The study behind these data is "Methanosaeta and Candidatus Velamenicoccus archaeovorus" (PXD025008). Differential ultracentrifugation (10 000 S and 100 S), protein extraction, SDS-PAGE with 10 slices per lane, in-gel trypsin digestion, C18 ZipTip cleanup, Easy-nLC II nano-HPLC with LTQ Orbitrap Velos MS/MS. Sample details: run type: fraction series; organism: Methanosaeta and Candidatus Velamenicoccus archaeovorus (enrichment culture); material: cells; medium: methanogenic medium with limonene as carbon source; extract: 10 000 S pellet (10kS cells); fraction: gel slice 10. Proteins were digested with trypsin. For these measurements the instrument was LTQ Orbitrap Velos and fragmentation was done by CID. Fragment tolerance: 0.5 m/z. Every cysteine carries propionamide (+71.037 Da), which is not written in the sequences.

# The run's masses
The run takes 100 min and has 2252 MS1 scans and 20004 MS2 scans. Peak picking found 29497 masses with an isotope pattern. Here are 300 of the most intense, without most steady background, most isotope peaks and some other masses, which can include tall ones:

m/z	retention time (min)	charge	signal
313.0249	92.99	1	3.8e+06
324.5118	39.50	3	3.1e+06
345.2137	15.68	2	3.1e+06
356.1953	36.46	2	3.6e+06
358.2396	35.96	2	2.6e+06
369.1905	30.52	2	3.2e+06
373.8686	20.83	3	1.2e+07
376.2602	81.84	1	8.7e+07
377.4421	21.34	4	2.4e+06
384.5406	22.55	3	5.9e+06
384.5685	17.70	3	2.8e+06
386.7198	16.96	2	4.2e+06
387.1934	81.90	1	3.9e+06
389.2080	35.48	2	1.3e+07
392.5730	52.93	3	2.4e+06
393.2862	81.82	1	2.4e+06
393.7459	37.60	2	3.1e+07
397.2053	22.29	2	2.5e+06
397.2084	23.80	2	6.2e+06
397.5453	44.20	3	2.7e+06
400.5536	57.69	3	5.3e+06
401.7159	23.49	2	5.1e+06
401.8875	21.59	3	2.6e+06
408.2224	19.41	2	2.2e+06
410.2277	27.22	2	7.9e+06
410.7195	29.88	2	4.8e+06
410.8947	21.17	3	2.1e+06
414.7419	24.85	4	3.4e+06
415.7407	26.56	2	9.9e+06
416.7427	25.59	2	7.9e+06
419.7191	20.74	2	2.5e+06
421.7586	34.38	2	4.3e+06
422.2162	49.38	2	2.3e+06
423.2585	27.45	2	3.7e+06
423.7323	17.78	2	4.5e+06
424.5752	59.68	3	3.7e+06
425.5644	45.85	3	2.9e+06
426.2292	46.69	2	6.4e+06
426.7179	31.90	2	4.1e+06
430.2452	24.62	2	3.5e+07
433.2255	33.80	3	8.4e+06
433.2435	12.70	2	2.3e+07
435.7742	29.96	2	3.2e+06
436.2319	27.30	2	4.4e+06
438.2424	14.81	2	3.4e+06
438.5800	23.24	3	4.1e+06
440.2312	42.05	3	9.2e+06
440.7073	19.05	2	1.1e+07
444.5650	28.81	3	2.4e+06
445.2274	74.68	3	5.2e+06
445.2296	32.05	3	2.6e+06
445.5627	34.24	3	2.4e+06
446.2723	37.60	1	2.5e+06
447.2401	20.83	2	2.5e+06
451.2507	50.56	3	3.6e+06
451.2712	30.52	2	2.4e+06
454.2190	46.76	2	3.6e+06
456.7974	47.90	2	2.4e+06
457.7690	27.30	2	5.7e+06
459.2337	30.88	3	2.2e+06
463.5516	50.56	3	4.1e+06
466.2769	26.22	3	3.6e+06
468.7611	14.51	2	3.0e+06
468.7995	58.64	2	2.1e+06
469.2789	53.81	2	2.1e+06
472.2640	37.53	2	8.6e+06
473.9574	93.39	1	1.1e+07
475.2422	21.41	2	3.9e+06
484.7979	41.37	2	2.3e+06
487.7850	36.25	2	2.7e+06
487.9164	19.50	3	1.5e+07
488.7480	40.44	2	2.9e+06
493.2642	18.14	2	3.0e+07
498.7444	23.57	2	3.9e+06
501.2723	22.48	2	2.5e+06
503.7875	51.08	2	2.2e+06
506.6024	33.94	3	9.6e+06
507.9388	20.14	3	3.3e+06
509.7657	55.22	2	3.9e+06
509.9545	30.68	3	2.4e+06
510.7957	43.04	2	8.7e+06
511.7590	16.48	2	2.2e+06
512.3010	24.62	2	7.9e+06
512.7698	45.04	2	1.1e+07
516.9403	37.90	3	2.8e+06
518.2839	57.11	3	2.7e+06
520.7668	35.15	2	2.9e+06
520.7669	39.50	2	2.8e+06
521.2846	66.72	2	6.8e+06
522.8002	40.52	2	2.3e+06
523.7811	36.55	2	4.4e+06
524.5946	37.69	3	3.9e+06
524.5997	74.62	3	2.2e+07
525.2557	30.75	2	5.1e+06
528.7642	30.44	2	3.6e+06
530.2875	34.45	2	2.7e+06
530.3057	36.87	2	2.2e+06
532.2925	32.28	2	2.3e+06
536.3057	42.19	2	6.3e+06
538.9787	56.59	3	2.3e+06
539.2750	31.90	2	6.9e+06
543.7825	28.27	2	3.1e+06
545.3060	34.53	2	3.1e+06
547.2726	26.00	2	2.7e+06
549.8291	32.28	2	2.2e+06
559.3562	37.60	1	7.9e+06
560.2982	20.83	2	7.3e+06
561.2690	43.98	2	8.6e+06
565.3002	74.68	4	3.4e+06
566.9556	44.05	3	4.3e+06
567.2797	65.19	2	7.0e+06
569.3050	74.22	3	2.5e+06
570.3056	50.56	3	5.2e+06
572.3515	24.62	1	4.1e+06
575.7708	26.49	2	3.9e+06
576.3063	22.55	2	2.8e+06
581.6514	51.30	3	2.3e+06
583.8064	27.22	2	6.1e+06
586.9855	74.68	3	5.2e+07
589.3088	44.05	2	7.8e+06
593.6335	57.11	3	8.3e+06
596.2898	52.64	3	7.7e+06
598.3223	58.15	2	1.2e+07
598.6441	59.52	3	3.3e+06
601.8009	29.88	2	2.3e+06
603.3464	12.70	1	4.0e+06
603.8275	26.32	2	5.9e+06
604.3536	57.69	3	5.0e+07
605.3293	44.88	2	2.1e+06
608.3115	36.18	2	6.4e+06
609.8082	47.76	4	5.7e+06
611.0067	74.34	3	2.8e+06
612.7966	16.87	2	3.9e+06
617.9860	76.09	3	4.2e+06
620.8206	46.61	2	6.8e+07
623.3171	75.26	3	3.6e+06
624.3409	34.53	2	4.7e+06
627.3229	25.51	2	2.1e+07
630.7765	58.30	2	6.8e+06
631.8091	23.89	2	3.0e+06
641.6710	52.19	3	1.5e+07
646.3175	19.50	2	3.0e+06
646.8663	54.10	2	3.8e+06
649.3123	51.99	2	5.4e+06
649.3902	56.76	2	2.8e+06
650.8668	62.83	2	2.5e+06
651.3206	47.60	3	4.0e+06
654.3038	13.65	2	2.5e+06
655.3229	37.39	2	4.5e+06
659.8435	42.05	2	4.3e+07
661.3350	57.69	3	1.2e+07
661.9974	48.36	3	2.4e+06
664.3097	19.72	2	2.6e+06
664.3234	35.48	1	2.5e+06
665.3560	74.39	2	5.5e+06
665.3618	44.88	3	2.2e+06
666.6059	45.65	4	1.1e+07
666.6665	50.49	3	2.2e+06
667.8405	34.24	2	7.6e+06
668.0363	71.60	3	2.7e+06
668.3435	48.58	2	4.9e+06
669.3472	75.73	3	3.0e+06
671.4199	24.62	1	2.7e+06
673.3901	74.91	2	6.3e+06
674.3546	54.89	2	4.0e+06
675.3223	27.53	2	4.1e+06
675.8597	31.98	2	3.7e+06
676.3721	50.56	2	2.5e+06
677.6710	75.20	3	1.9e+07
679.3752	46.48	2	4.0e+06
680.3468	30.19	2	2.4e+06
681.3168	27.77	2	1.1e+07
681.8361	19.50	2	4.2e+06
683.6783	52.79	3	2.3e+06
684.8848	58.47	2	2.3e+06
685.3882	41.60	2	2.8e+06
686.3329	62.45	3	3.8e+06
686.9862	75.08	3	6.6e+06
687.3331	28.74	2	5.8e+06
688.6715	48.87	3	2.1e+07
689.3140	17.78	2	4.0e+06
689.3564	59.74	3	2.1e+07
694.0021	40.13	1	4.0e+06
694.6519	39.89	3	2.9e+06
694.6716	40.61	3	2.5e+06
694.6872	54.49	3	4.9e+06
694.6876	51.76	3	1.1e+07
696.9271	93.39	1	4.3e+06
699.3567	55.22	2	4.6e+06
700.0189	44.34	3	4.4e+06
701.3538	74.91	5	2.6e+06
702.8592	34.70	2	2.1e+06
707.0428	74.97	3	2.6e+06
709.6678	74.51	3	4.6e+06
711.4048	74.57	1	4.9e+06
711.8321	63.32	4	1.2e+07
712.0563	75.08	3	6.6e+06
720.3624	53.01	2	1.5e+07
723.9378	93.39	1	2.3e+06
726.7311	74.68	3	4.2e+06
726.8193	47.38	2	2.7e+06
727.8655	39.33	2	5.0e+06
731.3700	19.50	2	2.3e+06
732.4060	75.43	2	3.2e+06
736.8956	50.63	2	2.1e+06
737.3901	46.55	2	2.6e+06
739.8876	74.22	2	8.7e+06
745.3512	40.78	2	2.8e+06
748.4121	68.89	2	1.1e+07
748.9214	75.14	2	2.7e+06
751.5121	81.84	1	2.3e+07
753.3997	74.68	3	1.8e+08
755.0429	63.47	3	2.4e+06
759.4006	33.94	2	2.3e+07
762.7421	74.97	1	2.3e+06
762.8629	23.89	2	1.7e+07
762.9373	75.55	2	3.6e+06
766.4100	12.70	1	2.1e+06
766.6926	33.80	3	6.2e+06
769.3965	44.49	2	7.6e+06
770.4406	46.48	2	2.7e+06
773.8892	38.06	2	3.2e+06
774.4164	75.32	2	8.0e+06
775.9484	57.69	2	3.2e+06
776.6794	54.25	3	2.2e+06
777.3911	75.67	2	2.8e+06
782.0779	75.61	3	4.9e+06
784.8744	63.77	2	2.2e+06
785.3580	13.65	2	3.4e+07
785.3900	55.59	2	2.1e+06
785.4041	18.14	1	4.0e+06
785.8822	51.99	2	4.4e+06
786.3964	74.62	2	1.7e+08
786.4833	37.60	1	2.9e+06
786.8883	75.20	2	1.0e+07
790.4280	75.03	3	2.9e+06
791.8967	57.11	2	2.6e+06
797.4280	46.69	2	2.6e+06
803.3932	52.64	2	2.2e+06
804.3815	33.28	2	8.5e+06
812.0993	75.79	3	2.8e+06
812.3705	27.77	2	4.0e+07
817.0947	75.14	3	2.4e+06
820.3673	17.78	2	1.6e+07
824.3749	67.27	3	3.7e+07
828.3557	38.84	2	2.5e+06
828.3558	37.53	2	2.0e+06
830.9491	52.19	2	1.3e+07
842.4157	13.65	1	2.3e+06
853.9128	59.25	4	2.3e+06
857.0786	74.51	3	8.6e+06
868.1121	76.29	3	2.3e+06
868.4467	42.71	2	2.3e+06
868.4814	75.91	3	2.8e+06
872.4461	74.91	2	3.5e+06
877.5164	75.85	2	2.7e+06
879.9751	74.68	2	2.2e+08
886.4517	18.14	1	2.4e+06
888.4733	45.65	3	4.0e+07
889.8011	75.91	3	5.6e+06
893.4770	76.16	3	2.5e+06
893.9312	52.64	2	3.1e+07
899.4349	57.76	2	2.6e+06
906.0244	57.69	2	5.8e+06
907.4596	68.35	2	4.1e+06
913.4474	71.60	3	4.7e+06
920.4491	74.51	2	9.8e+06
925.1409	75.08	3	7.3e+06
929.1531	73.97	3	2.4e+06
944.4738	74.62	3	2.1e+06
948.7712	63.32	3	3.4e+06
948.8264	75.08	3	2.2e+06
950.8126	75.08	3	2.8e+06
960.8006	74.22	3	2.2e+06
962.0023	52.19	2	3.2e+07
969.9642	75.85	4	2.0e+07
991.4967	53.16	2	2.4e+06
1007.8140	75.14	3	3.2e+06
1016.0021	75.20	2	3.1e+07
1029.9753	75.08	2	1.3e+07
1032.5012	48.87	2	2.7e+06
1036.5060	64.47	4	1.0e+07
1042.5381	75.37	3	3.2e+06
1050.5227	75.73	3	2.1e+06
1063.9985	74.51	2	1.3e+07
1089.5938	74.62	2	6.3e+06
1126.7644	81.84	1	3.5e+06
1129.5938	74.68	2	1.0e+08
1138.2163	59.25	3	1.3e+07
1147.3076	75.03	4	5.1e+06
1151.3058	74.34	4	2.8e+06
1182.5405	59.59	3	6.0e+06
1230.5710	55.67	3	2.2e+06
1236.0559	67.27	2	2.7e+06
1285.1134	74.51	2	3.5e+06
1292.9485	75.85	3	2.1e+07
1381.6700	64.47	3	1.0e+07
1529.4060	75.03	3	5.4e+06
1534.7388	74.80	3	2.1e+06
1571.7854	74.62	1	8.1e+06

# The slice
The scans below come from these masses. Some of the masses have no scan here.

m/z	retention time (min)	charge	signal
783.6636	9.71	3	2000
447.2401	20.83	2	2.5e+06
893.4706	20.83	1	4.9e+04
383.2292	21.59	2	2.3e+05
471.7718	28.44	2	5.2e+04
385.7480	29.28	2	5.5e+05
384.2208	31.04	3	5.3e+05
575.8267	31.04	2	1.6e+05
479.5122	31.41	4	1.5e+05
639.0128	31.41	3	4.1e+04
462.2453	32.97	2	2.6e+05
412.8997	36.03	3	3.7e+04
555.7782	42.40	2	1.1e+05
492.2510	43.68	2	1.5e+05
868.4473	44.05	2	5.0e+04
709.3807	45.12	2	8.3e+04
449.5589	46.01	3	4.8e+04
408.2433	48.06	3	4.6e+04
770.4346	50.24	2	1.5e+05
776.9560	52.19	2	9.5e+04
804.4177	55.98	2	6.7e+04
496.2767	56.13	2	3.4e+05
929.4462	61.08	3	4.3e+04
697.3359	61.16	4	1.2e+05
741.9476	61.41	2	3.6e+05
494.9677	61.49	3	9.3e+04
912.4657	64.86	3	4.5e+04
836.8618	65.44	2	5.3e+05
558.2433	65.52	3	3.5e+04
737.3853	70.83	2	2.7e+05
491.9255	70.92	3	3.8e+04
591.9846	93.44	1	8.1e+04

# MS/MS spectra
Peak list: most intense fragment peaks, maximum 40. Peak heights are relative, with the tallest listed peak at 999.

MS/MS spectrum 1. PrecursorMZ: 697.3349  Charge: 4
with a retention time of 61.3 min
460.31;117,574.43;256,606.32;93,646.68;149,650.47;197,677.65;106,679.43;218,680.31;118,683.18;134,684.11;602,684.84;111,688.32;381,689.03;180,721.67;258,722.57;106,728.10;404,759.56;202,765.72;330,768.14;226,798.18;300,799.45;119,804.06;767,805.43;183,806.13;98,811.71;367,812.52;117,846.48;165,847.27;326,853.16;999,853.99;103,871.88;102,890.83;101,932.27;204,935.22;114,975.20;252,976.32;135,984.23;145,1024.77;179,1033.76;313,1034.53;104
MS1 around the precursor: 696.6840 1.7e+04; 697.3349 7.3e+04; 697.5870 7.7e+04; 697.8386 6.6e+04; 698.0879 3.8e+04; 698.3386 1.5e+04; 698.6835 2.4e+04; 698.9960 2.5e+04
Annotated peaks: 460.31 = y4, 574.43 = y5, 606.32 = b5, 684.11 = b13^2+, 728.10 = y20^3+, 765.72 = y21^3+, 768.14 = y13^2+, 804.06 = y22^3+, 806.13 = b15^2+, 811.71 = y14^2+, 853.16 = y23^3+ or y15-18^2+, 890.83 = y16^2+, 984.23 = b18^2+, 1033.76 = b19^2+
Rank 1: N(deam)DFDLTKGDGTSNEDRISVFNSVVR
How sure: 75%
Alternative assignments: NDFDLTKGDGTSN(deam)EDRISVFNSVVR [10%]; anything else [15%]
Too few site-determining ions to place the modification firmly.

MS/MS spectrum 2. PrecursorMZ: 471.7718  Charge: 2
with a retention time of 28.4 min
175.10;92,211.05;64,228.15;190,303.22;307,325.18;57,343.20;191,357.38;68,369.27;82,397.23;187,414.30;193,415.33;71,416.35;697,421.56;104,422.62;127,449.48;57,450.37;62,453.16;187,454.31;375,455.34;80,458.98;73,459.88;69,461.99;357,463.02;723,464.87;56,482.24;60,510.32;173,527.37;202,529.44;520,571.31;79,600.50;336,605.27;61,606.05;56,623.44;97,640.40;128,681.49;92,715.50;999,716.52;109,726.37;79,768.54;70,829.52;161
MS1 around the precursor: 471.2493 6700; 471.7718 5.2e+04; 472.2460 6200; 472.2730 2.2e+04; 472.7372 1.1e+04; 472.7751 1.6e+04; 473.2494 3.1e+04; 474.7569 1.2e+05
Annotated peaks: 175.10 = y1, 211.05 = b2-17, 228.15 = b2, 303.22 = y2, 325.18 = b3-18, 343.20 = b3, 397.23 = b4-17, 414.30 = b4, 416.35 = y3, 463.02 = parent-18^2+, 510.32 = b5-17, 527.37 = b5, 529.44 = y4, 600.50 = y5, 623.44 = b6-17, 640.40 = b6, 715.50 = y6, 716.52 = y6 iso1, 768.54 = b7, 829.52 = y7
Rank 1: LNDALIQR
How sure: 99%

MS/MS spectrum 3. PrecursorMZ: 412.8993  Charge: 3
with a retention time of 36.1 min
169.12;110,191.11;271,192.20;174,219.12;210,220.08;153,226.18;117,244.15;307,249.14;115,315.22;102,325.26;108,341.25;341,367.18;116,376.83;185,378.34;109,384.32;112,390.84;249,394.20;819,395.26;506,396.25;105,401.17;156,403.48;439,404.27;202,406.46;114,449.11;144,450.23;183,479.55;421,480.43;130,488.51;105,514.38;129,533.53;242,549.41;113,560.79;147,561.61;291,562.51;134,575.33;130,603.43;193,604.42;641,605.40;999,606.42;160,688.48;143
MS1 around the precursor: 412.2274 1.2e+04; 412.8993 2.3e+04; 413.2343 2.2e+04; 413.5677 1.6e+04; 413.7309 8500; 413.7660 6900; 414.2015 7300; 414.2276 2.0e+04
Annotated peaks: no assignments
Rank 1: unknown

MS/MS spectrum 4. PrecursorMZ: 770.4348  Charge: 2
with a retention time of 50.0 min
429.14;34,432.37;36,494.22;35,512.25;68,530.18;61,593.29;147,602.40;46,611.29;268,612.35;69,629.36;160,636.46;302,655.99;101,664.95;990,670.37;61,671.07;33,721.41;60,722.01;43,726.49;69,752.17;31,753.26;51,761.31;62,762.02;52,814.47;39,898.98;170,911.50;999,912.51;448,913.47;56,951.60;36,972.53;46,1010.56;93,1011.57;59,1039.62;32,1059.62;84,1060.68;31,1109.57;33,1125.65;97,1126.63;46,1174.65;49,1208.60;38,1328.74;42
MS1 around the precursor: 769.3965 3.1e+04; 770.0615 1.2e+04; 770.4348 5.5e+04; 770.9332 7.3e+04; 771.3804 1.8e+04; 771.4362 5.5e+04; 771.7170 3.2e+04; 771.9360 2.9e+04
Annotated peaks: 512.25 = b5-18, 530.18 = b5, 611.29 = b6-18, 629.36 = b6, 670.37 = y12^2+, 726.49 = b7, 814.47 = y7, 911.50 = y8, 912.51 = y8 iso1, 951.60 = b9, 1010.56 = y9, 1011.57 = y9 iso1, 1125.65 = y10, 1126.63 = y10 iso1
Rank 1: TVTLDVPPQDIITK
How sure: 90%

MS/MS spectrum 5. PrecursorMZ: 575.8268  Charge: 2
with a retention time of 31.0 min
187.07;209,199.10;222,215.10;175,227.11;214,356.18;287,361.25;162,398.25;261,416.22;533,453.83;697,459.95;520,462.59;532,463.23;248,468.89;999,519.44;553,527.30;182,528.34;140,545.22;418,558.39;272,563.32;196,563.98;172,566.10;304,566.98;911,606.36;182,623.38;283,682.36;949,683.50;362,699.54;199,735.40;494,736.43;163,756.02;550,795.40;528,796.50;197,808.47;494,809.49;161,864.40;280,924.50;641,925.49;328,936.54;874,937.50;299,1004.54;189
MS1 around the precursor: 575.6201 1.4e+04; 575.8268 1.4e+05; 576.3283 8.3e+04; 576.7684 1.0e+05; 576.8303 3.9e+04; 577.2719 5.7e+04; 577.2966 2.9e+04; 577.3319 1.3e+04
Annotated peaks: 199.10 = a2, 227.11 = b2, 356.18 = b3, 398.25 = y4-18 or y7^2+, 416.22 = y4, 462.59 = y8^2+, 519.44 = y9^2+, 527.30 = y5-18, 545.22 = y5, 566.98 = parent-18^2+, 606.36 = b5, 682.36 = y6, 683.50 = y6 iso1, 735.40 = b6, 736.43 = b6 iso1, 795.40 = y7, 796.50 = y7 iso1, 924.50 = y8, 925.49 = y8 iso1, 1004.54 = b9
Rank 1: LLELHEPTAK
How sure: 99%

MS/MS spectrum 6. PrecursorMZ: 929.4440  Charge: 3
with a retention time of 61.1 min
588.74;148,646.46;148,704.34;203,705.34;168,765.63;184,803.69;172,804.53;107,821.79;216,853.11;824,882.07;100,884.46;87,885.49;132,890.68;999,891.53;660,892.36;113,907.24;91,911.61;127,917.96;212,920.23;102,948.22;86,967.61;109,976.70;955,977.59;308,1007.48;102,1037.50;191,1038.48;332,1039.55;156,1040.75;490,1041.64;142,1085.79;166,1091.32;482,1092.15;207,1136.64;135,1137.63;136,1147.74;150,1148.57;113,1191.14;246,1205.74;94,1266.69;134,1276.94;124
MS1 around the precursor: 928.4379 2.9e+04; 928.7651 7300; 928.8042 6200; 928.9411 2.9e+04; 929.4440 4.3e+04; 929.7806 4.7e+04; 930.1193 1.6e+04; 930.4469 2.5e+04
Annotated peaks: 646.46 = y11^2+, 704.34 = y6-17, 765.63 = y21^3+, 853.11 = y23^3+ or y15-18^2+, 890.68 = y16^2+, 948.22 = y17^2+, 976.70 = y18^2+, 1007.48 = b9, 1040.75 = y19^2+, 1091.32 = y20^2+, 1147.74 = y21^2+
Rank 1: N(deam)DFDLTKGDGTSNEDRISVFNSVVR
How sure: 60%
Alternative assignments: NDFDLTKGDGTSN(deam)EDRISVFNSVVR [10%]; anything else [30%]
Too few site-determining ions to place the modification firmly.

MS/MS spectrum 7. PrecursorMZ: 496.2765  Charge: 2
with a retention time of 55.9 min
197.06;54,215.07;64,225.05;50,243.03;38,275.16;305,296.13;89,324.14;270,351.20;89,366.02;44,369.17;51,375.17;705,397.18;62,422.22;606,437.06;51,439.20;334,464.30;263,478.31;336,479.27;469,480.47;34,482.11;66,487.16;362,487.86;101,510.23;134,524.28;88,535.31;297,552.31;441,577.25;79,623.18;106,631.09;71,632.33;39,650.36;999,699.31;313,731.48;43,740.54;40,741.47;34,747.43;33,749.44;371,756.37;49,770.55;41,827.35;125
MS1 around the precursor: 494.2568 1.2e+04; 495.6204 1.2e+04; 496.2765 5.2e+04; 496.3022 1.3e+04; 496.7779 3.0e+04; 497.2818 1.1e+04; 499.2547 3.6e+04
Annotated peaks: 215.07 = a2, 225.05 = b2-18, 243.03 = b2, 275.16 = y3, 324.14 = b3-18, 375.17 = y7^2+, 422.22 = y4, 439.20 = b4-18, 487.16 = parent-18^2+, 535.31 = y5, 552.31 = b5-18, 650.36 = y6, 731.48 = y7-18, 749.44 = y7, 756.37 = b7-18, 827.35 = b8-18
Rank 1: EIVDLFGAK
How sure: 99%

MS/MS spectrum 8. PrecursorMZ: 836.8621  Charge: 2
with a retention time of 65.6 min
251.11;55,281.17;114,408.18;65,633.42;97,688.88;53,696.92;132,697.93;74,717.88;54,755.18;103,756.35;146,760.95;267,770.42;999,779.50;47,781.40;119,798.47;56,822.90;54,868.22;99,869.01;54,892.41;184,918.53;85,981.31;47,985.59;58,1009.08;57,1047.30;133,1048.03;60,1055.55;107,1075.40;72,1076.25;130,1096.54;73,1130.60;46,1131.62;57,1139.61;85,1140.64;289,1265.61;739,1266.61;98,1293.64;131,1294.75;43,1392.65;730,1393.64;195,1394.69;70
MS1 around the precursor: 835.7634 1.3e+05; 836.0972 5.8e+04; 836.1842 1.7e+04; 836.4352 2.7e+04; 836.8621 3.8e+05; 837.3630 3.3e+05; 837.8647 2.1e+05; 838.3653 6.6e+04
Annotated peaks: 251.11 = a2, 281.17 = y2, 408.18 = b3, 633.42 = y10^2+, 688.88 = y11-18^2+, 696.92 = b11^2+, 755.18 = y6, 770.42 = b12^2+ or y12-18^2+, 779.50 = y12^2+, 781.40 = b6, 892.41 = y7, 918.53 = b7, 1055.55 = y8, 1130.60 = b9, 1265.61 = y10, 1266.61 = y10 iso1, 1293.64 = b10, 1294.75 = b10 iso1, 1392.65 = b11, 1393.64 = b11 iso1
Rank 1: DYEPLYHPDYVFD
How sure: 99%

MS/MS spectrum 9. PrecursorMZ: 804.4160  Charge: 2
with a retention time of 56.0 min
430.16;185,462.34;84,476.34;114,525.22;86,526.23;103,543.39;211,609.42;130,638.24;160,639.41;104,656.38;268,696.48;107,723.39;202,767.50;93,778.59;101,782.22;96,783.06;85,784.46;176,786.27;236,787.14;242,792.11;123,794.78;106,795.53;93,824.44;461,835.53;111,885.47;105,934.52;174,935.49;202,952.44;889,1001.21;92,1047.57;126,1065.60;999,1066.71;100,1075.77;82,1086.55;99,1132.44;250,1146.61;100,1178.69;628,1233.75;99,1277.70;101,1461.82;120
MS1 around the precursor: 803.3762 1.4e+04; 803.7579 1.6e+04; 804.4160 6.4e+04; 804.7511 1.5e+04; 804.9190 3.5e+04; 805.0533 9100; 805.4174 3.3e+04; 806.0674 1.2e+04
Annotated peaks: 430.16 = b4, 462.34 = y4, 525.22 = b5-18, 526.23 = b5-17, 543.39 = b5, 609.42 = y5, 656.38 = b6, 696.48 = y12^2+, 723.39 = y6, 767.50 = b7-17, 784.46 = b7, 824.44 = y7, 885.47 = b8, 934.52 = y8-18, 935.49 = y8-17, 952.44 = y8, 1047.57 = y9-18, 1065.60 = y9, 1066.71 = y9 iso1, 1146.61 = b10, 1178.69 = y10, 1233.75 = b11, 1277.70 = y11, 1461.82 = b13
Rank 1: SENVLLQTNFSDLK
How sure: 99%

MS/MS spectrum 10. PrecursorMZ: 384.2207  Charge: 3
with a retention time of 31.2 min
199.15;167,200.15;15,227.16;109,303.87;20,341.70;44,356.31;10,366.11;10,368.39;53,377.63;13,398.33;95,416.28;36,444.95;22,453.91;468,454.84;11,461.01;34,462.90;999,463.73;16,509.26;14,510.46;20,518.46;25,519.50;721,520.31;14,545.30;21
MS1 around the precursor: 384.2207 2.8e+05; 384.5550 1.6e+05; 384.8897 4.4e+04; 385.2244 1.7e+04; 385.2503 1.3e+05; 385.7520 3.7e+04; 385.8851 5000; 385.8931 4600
Same neutral mass as scan 5, in a different charge state and at about the same time. Shared peaks include that scan's b2, y4, y5, y8^2+ and y9^2+.
Annotated peaks: 199.15 = a2, 227.16 = b2, 303.87 = b5^2+, 341.70 = y6^2+, 368.39 = b6^2+, 398.33 = y7^2+ or y4-18, 416.28 = y4, 453.91 = y8-18^2+, 462.90 = y8^2+, 510.46 = y9-18^2+, 519.50 = y9^2+, 545.30 = y5
Rank 1: LLELHEPTAK
How sure: 99%

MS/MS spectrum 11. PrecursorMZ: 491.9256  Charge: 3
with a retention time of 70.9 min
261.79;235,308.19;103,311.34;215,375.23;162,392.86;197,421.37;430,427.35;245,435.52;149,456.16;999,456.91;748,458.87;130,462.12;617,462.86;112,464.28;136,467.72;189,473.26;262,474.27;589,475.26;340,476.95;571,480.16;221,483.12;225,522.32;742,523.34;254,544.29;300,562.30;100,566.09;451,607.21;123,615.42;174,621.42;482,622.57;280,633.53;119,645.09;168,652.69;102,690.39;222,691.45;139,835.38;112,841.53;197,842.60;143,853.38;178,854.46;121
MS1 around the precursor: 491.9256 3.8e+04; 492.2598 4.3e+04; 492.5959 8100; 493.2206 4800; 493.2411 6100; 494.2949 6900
Annotated peaks: 261.79 = y4^2+, 308.19 = b6-18^2+, 311.34 = y5^2+, 375.23 = y3, 392.86 = y6^2+, 421.37 = y7^2+, 427.35 = b8^2+, 456.91 = y8^2+, 467.72 = b9-18^2+, 473.26 = b4-18, 476.95 = b9^2+, 522.32 = y4, 523.34 = y4 iso1, 544.29 = b5-18, 562.30 = b5, 566.09 = y10^2+, 621.42 = y5, 690.39 = b7, 835.38 = b8-18, 841.53 = y7, 853.38 = b8, 854.46 = b8 iso1
Rank 1: ETIFAAGYVFLDK
How sure: 99%

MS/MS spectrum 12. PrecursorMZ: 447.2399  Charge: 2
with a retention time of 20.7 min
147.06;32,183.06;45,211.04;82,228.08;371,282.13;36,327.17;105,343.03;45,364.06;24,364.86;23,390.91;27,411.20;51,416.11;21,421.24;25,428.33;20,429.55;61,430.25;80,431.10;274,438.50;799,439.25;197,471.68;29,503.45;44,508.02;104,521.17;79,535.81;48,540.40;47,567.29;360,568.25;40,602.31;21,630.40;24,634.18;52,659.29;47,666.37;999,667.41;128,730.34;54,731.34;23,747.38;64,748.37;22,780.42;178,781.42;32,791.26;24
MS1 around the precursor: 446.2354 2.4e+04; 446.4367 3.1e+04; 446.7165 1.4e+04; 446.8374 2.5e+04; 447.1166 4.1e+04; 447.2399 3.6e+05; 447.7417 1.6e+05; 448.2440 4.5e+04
Annotated peaks: 147.06 = y1, 211.04 = b2-17, 228.08 = b2, 327.17 = b3, 390.91 = y6^2+, 421.24 = y3-17, 428.33 = a4, 438.50 = parent-18^2+, 567.29 = y4, 568.25 = y4 iso1, 602.31 = b5-17, 666.37 = y5, 667.41 = y5 iso1, 730.34 = b6-17, 731.34 = b6-17 iso1, 747.38 = b6, 748.37 = b6 iso1, 780.42 = y6, 781.42 = y6 iso1
Rank 1: LNVEYQK
How sure: 99%

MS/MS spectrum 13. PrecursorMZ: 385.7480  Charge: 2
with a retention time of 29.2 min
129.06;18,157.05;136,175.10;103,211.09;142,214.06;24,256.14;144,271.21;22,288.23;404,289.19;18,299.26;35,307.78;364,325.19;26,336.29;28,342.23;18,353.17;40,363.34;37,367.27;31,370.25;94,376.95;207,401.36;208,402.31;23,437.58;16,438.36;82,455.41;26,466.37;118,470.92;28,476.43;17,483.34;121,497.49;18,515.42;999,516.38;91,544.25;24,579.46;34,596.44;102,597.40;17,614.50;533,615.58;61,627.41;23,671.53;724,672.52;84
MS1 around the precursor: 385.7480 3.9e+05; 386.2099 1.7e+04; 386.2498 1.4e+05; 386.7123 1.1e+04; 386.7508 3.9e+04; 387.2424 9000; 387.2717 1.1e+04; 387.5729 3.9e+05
Annotated peaks: 157.05 = b2, 175.10 = y1, 256.14 = b3, 271.21 = y2-17, 288.23 = y2, 307.78 = y5^2+, 336.29 = y6^2+, 353.17 = b4-17, 370.25 = b4, 376.95 = parent-18^2+, 401.36 = y3, 402.31 = y3 iso1, 455.41 = a5, 466.37 = b5-17, 483.34 = b5, 515.42 = y4, 516.38 = y4 iso1, 579.46 = b6-17, 596.44 = b6, 614.50 = y5, 615.58 = y5 iso1, 671.53 = y6, 672.52 = y6 iso1
Rank 1: VGVNIIR
How sure: 98%

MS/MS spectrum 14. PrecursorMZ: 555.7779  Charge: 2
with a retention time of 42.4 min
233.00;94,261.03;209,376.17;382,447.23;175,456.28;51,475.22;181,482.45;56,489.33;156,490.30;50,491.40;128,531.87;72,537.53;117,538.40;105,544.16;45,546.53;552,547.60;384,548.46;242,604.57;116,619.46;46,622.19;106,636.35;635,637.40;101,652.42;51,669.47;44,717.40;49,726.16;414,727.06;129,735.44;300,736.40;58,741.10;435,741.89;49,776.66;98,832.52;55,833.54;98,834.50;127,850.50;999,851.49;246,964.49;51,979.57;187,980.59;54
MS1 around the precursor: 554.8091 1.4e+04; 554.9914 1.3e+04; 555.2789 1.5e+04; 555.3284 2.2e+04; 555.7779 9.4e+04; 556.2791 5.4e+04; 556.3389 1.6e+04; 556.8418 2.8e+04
Annotated peaks: 233.00 = a2, 261.03 = b2, 376.17 = b3 or y3, 447.23 = a4, 475.22 = b4, 489.33 = y4, 546.53 = parent-18^2+, 619.46 = y5-17, 622.19 = b5, 636.35 = y5, 637.40 = y5 iso1, 735.44 = y6, 736.40 = y6 iso1, 832.52 = y7-18, 833.54 = y7-17, 850.50 = y7, 851.49 = y7 iso1, 964.49 = b8, 979.57 = y8, 980.59 = y8 iso1
Rank 1: MEDVFLTQK
How sure: 99%

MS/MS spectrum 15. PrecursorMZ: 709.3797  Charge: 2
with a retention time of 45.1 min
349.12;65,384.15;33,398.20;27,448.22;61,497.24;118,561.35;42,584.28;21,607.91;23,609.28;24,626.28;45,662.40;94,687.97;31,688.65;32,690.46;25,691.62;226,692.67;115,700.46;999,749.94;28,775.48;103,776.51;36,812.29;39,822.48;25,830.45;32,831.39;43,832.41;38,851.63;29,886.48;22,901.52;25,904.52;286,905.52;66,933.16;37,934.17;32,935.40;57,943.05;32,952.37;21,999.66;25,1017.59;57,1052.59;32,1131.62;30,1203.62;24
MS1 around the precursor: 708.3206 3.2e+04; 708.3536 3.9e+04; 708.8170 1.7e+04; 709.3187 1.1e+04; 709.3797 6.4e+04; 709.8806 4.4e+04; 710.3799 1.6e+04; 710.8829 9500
Annotated peaks: 349.12 = y3, 384.15 = b4-17, 448.22 = y4, 497.24 = b5-17, 561.35 = y5, 626.28 = b6-17, 662.40 = y6, 700.46 = parent-18^2+, 775.48 = y7, 776.51 = y7 iso1, 886.48 = y8-18, 904.52 = y8, 905.52 = y8 iso1, 999.66 = y9-18, 1017.59 = y9, 1052.59 = b10-17, 1131.62 = y10
Rank 1: QGTNIELTIVSDK
How sure: 99%

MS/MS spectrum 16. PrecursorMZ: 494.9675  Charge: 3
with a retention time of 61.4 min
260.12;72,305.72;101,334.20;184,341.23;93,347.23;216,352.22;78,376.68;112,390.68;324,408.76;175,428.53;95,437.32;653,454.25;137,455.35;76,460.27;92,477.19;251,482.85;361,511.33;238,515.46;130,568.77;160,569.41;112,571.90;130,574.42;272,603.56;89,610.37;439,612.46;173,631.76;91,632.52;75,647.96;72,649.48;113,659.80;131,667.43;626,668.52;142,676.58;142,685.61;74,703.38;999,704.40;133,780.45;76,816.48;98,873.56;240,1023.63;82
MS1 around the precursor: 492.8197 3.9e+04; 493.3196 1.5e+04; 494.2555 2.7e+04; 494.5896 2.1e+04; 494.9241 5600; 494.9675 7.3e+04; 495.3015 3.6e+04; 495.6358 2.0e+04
Annotated peaks: 260.12 = y2, 305.72 = b7^2+, 334.20 = b8^2+, 341.23 = b4, 347.23 = y3, 352.22 = y6^2+, 390.68 = b9^2+, 408.76 = y7^2+, 437.32 = y8^2+, 454.25 = b5, 460.27 = y4, 511.33 = b6, 515.46 = y10^2+, 568.77 = b12^2+, 571.90 = y11^2+, 574.42 = y5, 603.56 = b13-18^2+, 610.37 = b7, 612.46 = b13^2+ or y12-18^2+, 647.96 = y13-18^2+, 667.43 = b8, 668.52 = b8 iso1, 676.58 = y14-18^2+, 685.61 = y14^2+, 703.38 = y6, 704.40 = y6 iso1, 780.45 = b9, 816.48 = y7, 873.56 = y8, 1023.63 = b11
Rank 1: IGAVLGVGIENISIK
How sure: 99%

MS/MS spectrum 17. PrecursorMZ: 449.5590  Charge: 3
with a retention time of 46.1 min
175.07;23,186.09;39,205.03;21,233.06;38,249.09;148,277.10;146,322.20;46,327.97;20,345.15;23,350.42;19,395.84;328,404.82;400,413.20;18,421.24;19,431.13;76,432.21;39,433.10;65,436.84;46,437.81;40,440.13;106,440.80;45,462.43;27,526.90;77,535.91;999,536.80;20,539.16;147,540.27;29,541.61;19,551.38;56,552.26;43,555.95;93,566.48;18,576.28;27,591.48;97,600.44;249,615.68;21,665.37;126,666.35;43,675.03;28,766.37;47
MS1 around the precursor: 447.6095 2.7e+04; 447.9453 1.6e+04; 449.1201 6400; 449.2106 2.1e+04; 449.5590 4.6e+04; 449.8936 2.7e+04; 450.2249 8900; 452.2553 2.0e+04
Annotated peaks: 249.09 = a2, 277.10 = b2, 395.84 = y7-18^2+ or a3, 404.82 = y7^2+, 440.13 = b7-18^2+, 462.43 = y8^2+, 535.91 = y9^2+, 539.16 = b4, 540.27 = b4 iso1, 591.48 = y10-18^2+, 600.44 = y10^2+
Rank 1: FEFDEKTGFVK
How sure: 99%

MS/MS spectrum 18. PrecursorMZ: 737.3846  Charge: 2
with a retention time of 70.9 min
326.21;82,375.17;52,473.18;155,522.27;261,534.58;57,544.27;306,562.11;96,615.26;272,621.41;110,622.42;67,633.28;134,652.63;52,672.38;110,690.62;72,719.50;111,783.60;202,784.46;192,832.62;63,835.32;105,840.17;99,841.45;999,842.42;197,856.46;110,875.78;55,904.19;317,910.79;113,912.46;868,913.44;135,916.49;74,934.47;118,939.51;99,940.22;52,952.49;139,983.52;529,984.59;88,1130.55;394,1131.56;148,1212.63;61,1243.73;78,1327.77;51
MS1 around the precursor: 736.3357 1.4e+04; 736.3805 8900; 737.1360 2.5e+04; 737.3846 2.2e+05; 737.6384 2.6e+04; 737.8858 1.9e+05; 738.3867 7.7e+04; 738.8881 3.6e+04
Same neutral mass as scan 11, in a different charge state and at about the same time. The peaks in common include that scan's y3, y4, y5 and y7.
Annotated peaks: 326.21 = b3-18, 375.17 = y3, 473.18 = b4-18, 522.27 = y4, 544.27 = b5-18, 615.26 = b6-18, 621.41 = y5, 633.28 = b6, 672.38 = b7-18, 784.46 = y6, 835.32 = b8-18, 841.45 = y7, 842.42 = y7 iso1, 912.46 = y8, 913.44 = y8 iso1, 934.47 = b9-18, 952.49 = b9, 983.52 = y9, 984.59 = y9 iso1, 1130.55 = y10, 1131.56 = y10 iso1, 1212.63 = b11, 1243.73 = y11
Rank 1: ETIFAAGYVFLDK
How sure: 99%

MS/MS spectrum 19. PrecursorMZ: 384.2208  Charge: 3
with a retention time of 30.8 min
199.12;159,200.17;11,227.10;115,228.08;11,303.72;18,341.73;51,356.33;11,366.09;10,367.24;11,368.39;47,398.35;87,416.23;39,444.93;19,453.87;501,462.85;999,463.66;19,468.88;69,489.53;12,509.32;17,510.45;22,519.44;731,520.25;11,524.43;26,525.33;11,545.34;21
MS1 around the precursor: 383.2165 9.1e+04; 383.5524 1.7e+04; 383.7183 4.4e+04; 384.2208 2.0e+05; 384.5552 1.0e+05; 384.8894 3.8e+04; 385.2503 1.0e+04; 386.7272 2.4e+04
Same precursor as scan 10 and at about the same time. Recurring here: scan 10's b2, b6^2+, y4, y5, y6^2+, y8^2+ and y9^2+.
Annotated peaks: 199.12 = a2, 227.10 = b2, 341.73 = y6^2+, 368.39 = b6^2+, 398.35 = y7^2+, 416.23 = y4, 453.87 = y8-18^2+, 462.85 = y8^2+, 510.45 = y9-18^2+, 519.44 = y9^2+, 545.34 = y5
Rank 1: LLELHEPTAK
How sure: 99%

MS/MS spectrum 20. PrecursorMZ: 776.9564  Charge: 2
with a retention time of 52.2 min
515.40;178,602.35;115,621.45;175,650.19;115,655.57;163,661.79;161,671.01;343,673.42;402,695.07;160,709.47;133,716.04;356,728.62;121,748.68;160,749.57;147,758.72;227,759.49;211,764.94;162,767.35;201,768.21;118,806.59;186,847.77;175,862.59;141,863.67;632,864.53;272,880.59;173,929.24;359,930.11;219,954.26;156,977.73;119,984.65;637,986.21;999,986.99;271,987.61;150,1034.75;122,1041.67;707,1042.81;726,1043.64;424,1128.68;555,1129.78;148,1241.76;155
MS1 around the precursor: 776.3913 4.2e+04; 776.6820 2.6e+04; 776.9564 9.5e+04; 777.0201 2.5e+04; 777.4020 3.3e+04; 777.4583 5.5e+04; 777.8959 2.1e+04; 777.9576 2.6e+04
Annotated peaks: 602.35 = y5, 621.45 = y12^2+, 671.01 = y13^2+, 673.42 = y6, 862.59 = b9-18, 880.59 = b9, 984.65 = y9, 1041.67 = y10, 1128.68 = y11, 1129.78 = y11 iso1, 1241.76 = y12
Rank 1: IVVLSGPTIAQEVAR
How sure: 99%

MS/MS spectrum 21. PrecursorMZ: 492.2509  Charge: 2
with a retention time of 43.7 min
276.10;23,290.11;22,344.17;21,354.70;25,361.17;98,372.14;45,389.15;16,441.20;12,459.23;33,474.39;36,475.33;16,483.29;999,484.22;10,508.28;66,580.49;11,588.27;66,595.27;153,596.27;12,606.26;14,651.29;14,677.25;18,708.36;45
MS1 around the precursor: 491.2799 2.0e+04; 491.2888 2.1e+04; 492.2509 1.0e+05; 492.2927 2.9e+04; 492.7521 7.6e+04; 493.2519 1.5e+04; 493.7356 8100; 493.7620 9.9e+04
Annotated peaks: 276.10 = b2, 290.11 = y2, 344.17 = y3-17, 354.70 = y6^2+, 361.17 = y3 or a3, 372.14 = b3-17, 459.23 = b4-17, 483.29 = parent-18^2+, 508.28 = y4, 595.27 = y5, 596.27 = y5 iso1, 708.36 = y6
Rank 1: QFISFADR
How sure: 99%

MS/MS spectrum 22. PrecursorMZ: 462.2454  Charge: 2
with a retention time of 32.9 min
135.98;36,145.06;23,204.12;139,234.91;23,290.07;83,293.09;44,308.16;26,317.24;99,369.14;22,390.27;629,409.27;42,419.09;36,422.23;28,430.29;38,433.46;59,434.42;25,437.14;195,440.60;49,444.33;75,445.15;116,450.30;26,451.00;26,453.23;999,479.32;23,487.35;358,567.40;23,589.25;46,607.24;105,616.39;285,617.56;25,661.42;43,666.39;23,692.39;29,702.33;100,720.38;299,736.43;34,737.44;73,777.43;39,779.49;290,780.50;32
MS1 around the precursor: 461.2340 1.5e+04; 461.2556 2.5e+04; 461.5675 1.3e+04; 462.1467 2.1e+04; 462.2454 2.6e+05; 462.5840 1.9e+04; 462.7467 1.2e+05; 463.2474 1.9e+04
Annotated peaks: 135.98 = immonium Y, 145.06 = b2, 204.12 = y2, 290.07 = b3-18, 308.16 = b3, 317.24 = y3, 390.27 = y7^2+, 419.09 = b4-18, 430.29 = y4, 437.14 = b4, 453.23 = parent-18^2+, 487.35 = y5, 589.25 = b6-18, 607.24 = b6, 616.39 = y6, 617.56 = y6 iso1, 692.39 = a7, 702.33 = b7-18, 720.38 = b7, 777.43 = b8, 779.49 = y7, 780.50 = y7 iso1
Rank 1: GSYEGLIGK
How sure: 99%

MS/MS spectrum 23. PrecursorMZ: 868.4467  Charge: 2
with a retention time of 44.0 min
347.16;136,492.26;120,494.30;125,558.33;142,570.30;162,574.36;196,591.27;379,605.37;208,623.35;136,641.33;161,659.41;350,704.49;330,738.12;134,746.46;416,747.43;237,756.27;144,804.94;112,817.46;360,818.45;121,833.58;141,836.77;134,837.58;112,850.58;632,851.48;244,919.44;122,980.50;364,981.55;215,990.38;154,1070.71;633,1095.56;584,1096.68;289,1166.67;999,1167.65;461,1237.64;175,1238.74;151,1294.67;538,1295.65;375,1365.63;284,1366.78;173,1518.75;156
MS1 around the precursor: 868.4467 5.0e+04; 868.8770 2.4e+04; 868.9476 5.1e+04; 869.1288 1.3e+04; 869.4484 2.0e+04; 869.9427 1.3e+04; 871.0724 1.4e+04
Annotated peaks: no assignments
Rank 1: not identified

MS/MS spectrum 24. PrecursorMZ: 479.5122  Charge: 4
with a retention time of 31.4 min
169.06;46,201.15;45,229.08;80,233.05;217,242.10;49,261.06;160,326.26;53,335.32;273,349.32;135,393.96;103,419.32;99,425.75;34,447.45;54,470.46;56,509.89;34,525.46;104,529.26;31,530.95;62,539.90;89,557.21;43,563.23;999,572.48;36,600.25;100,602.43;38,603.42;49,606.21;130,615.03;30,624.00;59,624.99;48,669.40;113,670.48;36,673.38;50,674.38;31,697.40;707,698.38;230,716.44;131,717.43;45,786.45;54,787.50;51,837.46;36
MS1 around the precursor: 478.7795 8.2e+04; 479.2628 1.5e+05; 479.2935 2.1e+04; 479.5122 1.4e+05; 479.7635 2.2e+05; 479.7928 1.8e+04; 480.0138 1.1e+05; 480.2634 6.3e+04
Annotated peaks: 201.15 = a2, 229.08 = b2, 335.32 = y6^2+, 419.32 = y8^2+, 525.46 = y15^3+, 539.90 = b10^2+, 563.23 = y16^3+, 572.48 = y5, 606.21 = y17^3+, 624.00 = b12^2+, 669.40 = y6, 670.48 = y6 iso1, 673.38 = y13^2+, 837.46 = y8
Rank 1: VELDLAHQTAPAPAEKPK
How sure: 90%

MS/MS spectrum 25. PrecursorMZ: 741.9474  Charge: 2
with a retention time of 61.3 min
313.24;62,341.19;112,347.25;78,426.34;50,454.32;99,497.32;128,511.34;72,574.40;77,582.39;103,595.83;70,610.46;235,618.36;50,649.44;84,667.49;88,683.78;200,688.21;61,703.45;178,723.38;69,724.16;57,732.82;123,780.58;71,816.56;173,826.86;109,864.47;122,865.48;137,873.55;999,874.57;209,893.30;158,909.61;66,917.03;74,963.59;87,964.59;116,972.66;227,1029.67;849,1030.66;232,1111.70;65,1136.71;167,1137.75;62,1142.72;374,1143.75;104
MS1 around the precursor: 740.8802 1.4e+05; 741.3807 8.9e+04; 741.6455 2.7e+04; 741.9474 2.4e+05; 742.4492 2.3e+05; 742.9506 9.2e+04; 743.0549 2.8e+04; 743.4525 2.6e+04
Same neutral mass as scan 16, in a different charge state and at about the same time. The peaks in common include that scan's b7, b8, b9, y3, y5, y6, y7 and y8.
Annotated peaks: 313.24 = a4, 341.19 = b4, 347.25 = y3, 426.34 = a5, 454.32 = b5, 511.34 = b6, 574.40 = y5, 610.46 = b7, 649.44 = b8-18, 667.49 = b8, 703.45 = y6, 732.82 = parent-18^2+, 780.58 = b9, 816.56 = y7, 873.55 = y8, 874.57 = y8 iso1, 909.61 = b10, 972.66 = y9, 1029.67 = y10, 1030.66 = y10 iso1, 1136.71 = b12, 1137.75 = b12 iso1, 1142.72 = y11, 1143.75 = y11 iso1
Rank 1: IGAVLGVGIENISIK
How sure: 99%

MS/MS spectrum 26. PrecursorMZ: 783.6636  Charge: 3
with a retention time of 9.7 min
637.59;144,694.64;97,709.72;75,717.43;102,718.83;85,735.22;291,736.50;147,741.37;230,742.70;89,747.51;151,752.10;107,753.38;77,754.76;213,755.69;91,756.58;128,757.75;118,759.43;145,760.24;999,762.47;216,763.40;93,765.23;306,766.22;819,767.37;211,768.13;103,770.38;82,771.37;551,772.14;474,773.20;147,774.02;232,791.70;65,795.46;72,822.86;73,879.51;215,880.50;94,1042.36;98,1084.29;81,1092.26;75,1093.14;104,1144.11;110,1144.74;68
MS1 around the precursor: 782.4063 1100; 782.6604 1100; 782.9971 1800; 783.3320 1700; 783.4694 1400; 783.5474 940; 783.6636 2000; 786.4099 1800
Annotated peaks: no assignments
Rank 1: no peptide assigned

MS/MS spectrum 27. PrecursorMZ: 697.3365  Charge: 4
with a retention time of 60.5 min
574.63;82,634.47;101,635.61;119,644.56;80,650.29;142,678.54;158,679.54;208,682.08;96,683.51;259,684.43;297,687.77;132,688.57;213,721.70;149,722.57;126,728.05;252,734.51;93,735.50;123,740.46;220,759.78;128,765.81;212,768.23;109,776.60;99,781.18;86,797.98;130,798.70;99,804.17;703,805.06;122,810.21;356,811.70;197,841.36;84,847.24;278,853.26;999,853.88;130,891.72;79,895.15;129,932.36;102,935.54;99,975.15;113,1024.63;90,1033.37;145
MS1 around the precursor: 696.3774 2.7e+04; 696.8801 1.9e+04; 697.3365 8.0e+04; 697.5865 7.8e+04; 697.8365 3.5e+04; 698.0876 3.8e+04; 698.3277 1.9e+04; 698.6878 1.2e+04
Annotated peaks: 804.17 = y22^3+, 853.26 = y23^3+, 1033.37 = b19^2+
Rank 1: NDFDLTKGDGTSN(deam)EDRISVFNSVVR
How sure: 25%
Alternative assignments: N(deam)DFDLTKGDGTSNEDRISVFNSVVR [15%]; NDFDLTKGDGTSNEDRISVFN(deam)SVVR [10%]; anything else [50%]
Too few site-determining ions to place the modification firmly.

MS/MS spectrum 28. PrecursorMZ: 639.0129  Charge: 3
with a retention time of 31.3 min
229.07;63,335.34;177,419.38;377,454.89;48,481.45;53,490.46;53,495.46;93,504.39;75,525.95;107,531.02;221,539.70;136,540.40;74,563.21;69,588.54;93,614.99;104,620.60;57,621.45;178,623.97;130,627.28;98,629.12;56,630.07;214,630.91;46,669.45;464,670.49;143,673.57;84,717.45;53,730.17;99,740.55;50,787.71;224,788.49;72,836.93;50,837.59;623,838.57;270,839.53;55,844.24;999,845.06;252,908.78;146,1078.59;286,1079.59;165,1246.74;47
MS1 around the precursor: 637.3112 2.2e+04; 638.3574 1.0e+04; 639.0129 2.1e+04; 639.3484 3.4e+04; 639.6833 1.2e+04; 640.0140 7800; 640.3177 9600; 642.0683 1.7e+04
Same neutral mass as scan 24, at another charge and at about the same time. Recurring here: scan 24's b10^2+, b12^2+, y6, y6^2+, y8, y8^2+, y13^2+ and y16^3+.
Annotated peaks: 229.07 = b2, 335.34 = y6^2+, 419.38 = y8^2+, 454.89 = y9^2+, 495.46 = b9-18^2+, 504.39 = b9^2+, 531.02 = b10-18^2+, 539.70 = b10^2+, 563.21 = y16^3+, 588.54 = b11^2+, 614.99 = b12-18^2+, 623.97 = b12^2+, 629.12 = y12-18^2+, 669.45 = y6, 670.49 = y6 iso1, 673.57 = y13^2+, 730.17 = y14^2+, 740.55 = y7, 787.71 = y15^2+, 836.93 = b16^2+, 837.59 = y8, 838.57 = y8 iso1, 844.24 = y16^2+, 908.78 = y17^2+ or y9, 1078.59 = b10, 1079.59 = b10 iso1, 1246.74 = b12
Rank 1: VELDLAHQTAPAPAEKPK
How sure: 99%

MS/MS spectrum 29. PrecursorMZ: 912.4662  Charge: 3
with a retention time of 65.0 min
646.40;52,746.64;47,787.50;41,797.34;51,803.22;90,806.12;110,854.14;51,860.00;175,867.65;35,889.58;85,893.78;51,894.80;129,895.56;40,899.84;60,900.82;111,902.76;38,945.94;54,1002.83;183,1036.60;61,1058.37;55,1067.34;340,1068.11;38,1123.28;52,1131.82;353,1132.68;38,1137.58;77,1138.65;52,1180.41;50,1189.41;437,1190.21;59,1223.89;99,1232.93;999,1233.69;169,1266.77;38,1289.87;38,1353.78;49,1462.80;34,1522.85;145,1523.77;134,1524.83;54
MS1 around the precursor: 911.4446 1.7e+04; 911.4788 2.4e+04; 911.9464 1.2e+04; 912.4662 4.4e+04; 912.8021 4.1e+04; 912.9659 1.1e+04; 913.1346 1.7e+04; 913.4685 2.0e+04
Annotated peaks: 646.40 = y6, 746.64 = y14^2+, 803.22 = y15^2+, 894.80 = y17^2+, 1002.83 = y19^2+, 1036.60 = b20-18^2+, 1067.34 = y20^2+, 1131.82 = y21^2+, 1189.41 = y22^2+, 1223.89 = y23-18^2+, 1232.93 = y23^2+
Rank 1: TGLSDEENTAILSGLSKDEEVVITSK
How sure: 90%

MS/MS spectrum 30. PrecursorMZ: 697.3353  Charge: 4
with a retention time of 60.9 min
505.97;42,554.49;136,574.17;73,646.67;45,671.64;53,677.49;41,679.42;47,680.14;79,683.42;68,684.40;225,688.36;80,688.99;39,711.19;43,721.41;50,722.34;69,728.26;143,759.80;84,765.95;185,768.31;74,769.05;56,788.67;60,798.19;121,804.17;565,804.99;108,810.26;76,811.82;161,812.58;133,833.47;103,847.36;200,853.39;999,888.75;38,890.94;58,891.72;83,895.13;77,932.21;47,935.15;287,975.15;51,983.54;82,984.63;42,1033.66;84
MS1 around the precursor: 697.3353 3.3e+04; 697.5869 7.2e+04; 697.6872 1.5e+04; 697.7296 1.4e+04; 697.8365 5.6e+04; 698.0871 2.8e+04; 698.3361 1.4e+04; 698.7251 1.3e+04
Annotated peaks: 721.41 = y6, 728.26 = y20^3+, 765.95 = y21^3+, 768.31 = y13^2+, 804.17 = y22^3+, 811.82 = y14^2+, 853.39 = y23^3+, 890.94 = y16^2+, 1033.66 = b19^2+
Rank 1: NDFDLTKGDGTSN(deam)EDRISVFNSVVR
How sure: 45%
Alternative assignments: NDFDLTKGDGTSNEDRISVFN(deam)SVVR [30%]; anything else [25%]
Too few site-determining ions to place the modification firmly.

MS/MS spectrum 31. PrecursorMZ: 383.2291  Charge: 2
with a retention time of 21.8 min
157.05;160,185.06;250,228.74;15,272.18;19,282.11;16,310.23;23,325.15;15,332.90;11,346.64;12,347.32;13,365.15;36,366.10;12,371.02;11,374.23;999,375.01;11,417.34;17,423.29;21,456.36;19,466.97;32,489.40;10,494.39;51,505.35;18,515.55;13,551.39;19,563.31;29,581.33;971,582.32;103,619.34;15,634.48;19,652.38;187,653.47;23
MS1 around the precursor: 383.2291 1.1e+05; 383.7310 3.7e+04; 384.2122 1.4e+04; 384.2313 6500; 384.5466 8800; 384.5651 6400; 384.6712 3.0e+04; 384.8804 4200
Annotated peaks: 157.05 = a2, 185.06 = b2, 310.23 = y2, 374.23 = parent-18^2+, 423.29 = y3, 494.39 = y4, 563.31 = y5-18, 581.33 = y5, 582.32 = y5 iso1, 652.38 = y6, 653.47 = y6 iso1
Rank 1: LASALYK
How sure: 99%

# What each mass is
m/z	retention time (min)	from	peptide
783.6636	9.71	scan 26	unknown
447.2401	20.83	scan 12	LNVEYQK
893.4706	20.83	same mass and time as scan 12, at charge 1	LNVEYQK
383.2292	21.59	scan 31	LASALYK
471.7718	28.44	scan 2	LNDALIQR
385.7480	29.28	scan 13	VGVNIIR
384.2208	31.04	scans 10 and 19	LLELHEPTAK
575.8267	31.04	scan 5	LLELHEPTAK
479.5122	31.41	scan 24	VELDLAHQTAPAPAEKPK
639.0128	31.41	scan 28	VELDLAHQTAPAPAEKPK
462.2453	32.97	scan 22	GSYEGLIGK
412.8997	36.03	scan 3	unknown
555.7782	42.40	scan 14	MEDVFLTQK
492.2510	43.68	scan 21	QFISFADR
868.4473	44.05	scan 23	unknown
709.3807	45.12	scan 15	QGTNIELTIVSDK
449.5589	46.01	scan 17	FEFDEKTGFVK
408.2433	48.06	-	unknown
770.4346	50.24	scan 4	TVTLDVPPQDIITK
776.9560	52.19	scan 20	IVVLSGPTIAQEVAR
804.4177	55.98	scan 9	SENVLLQTNFSDLK
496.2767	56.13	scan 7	EIVDLFGAK
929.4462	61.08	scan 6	N(deam)DFDLTKGDGTSNEDRISVFNSVVR (uncertain)
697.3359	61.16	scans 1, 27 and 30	N(deam)DFDLTKGDGTSNEDRISVFNSVVR (site uncertain)
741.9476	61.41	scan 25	IGAVLGVGIENISIK
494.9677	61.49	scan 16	IGAVLGVGIENISIK
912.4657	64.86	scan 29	TGLSDEENTAILSGLSKDEEVVITSK
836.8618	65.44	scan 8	DYEPLYHPDYVFD
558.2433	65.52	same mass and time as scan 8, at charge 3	DYEPLYHPDYVFD
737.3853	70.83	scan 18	ETIFAAGYVFLDK
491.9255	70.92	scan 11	ETIFAAGYVFLDK
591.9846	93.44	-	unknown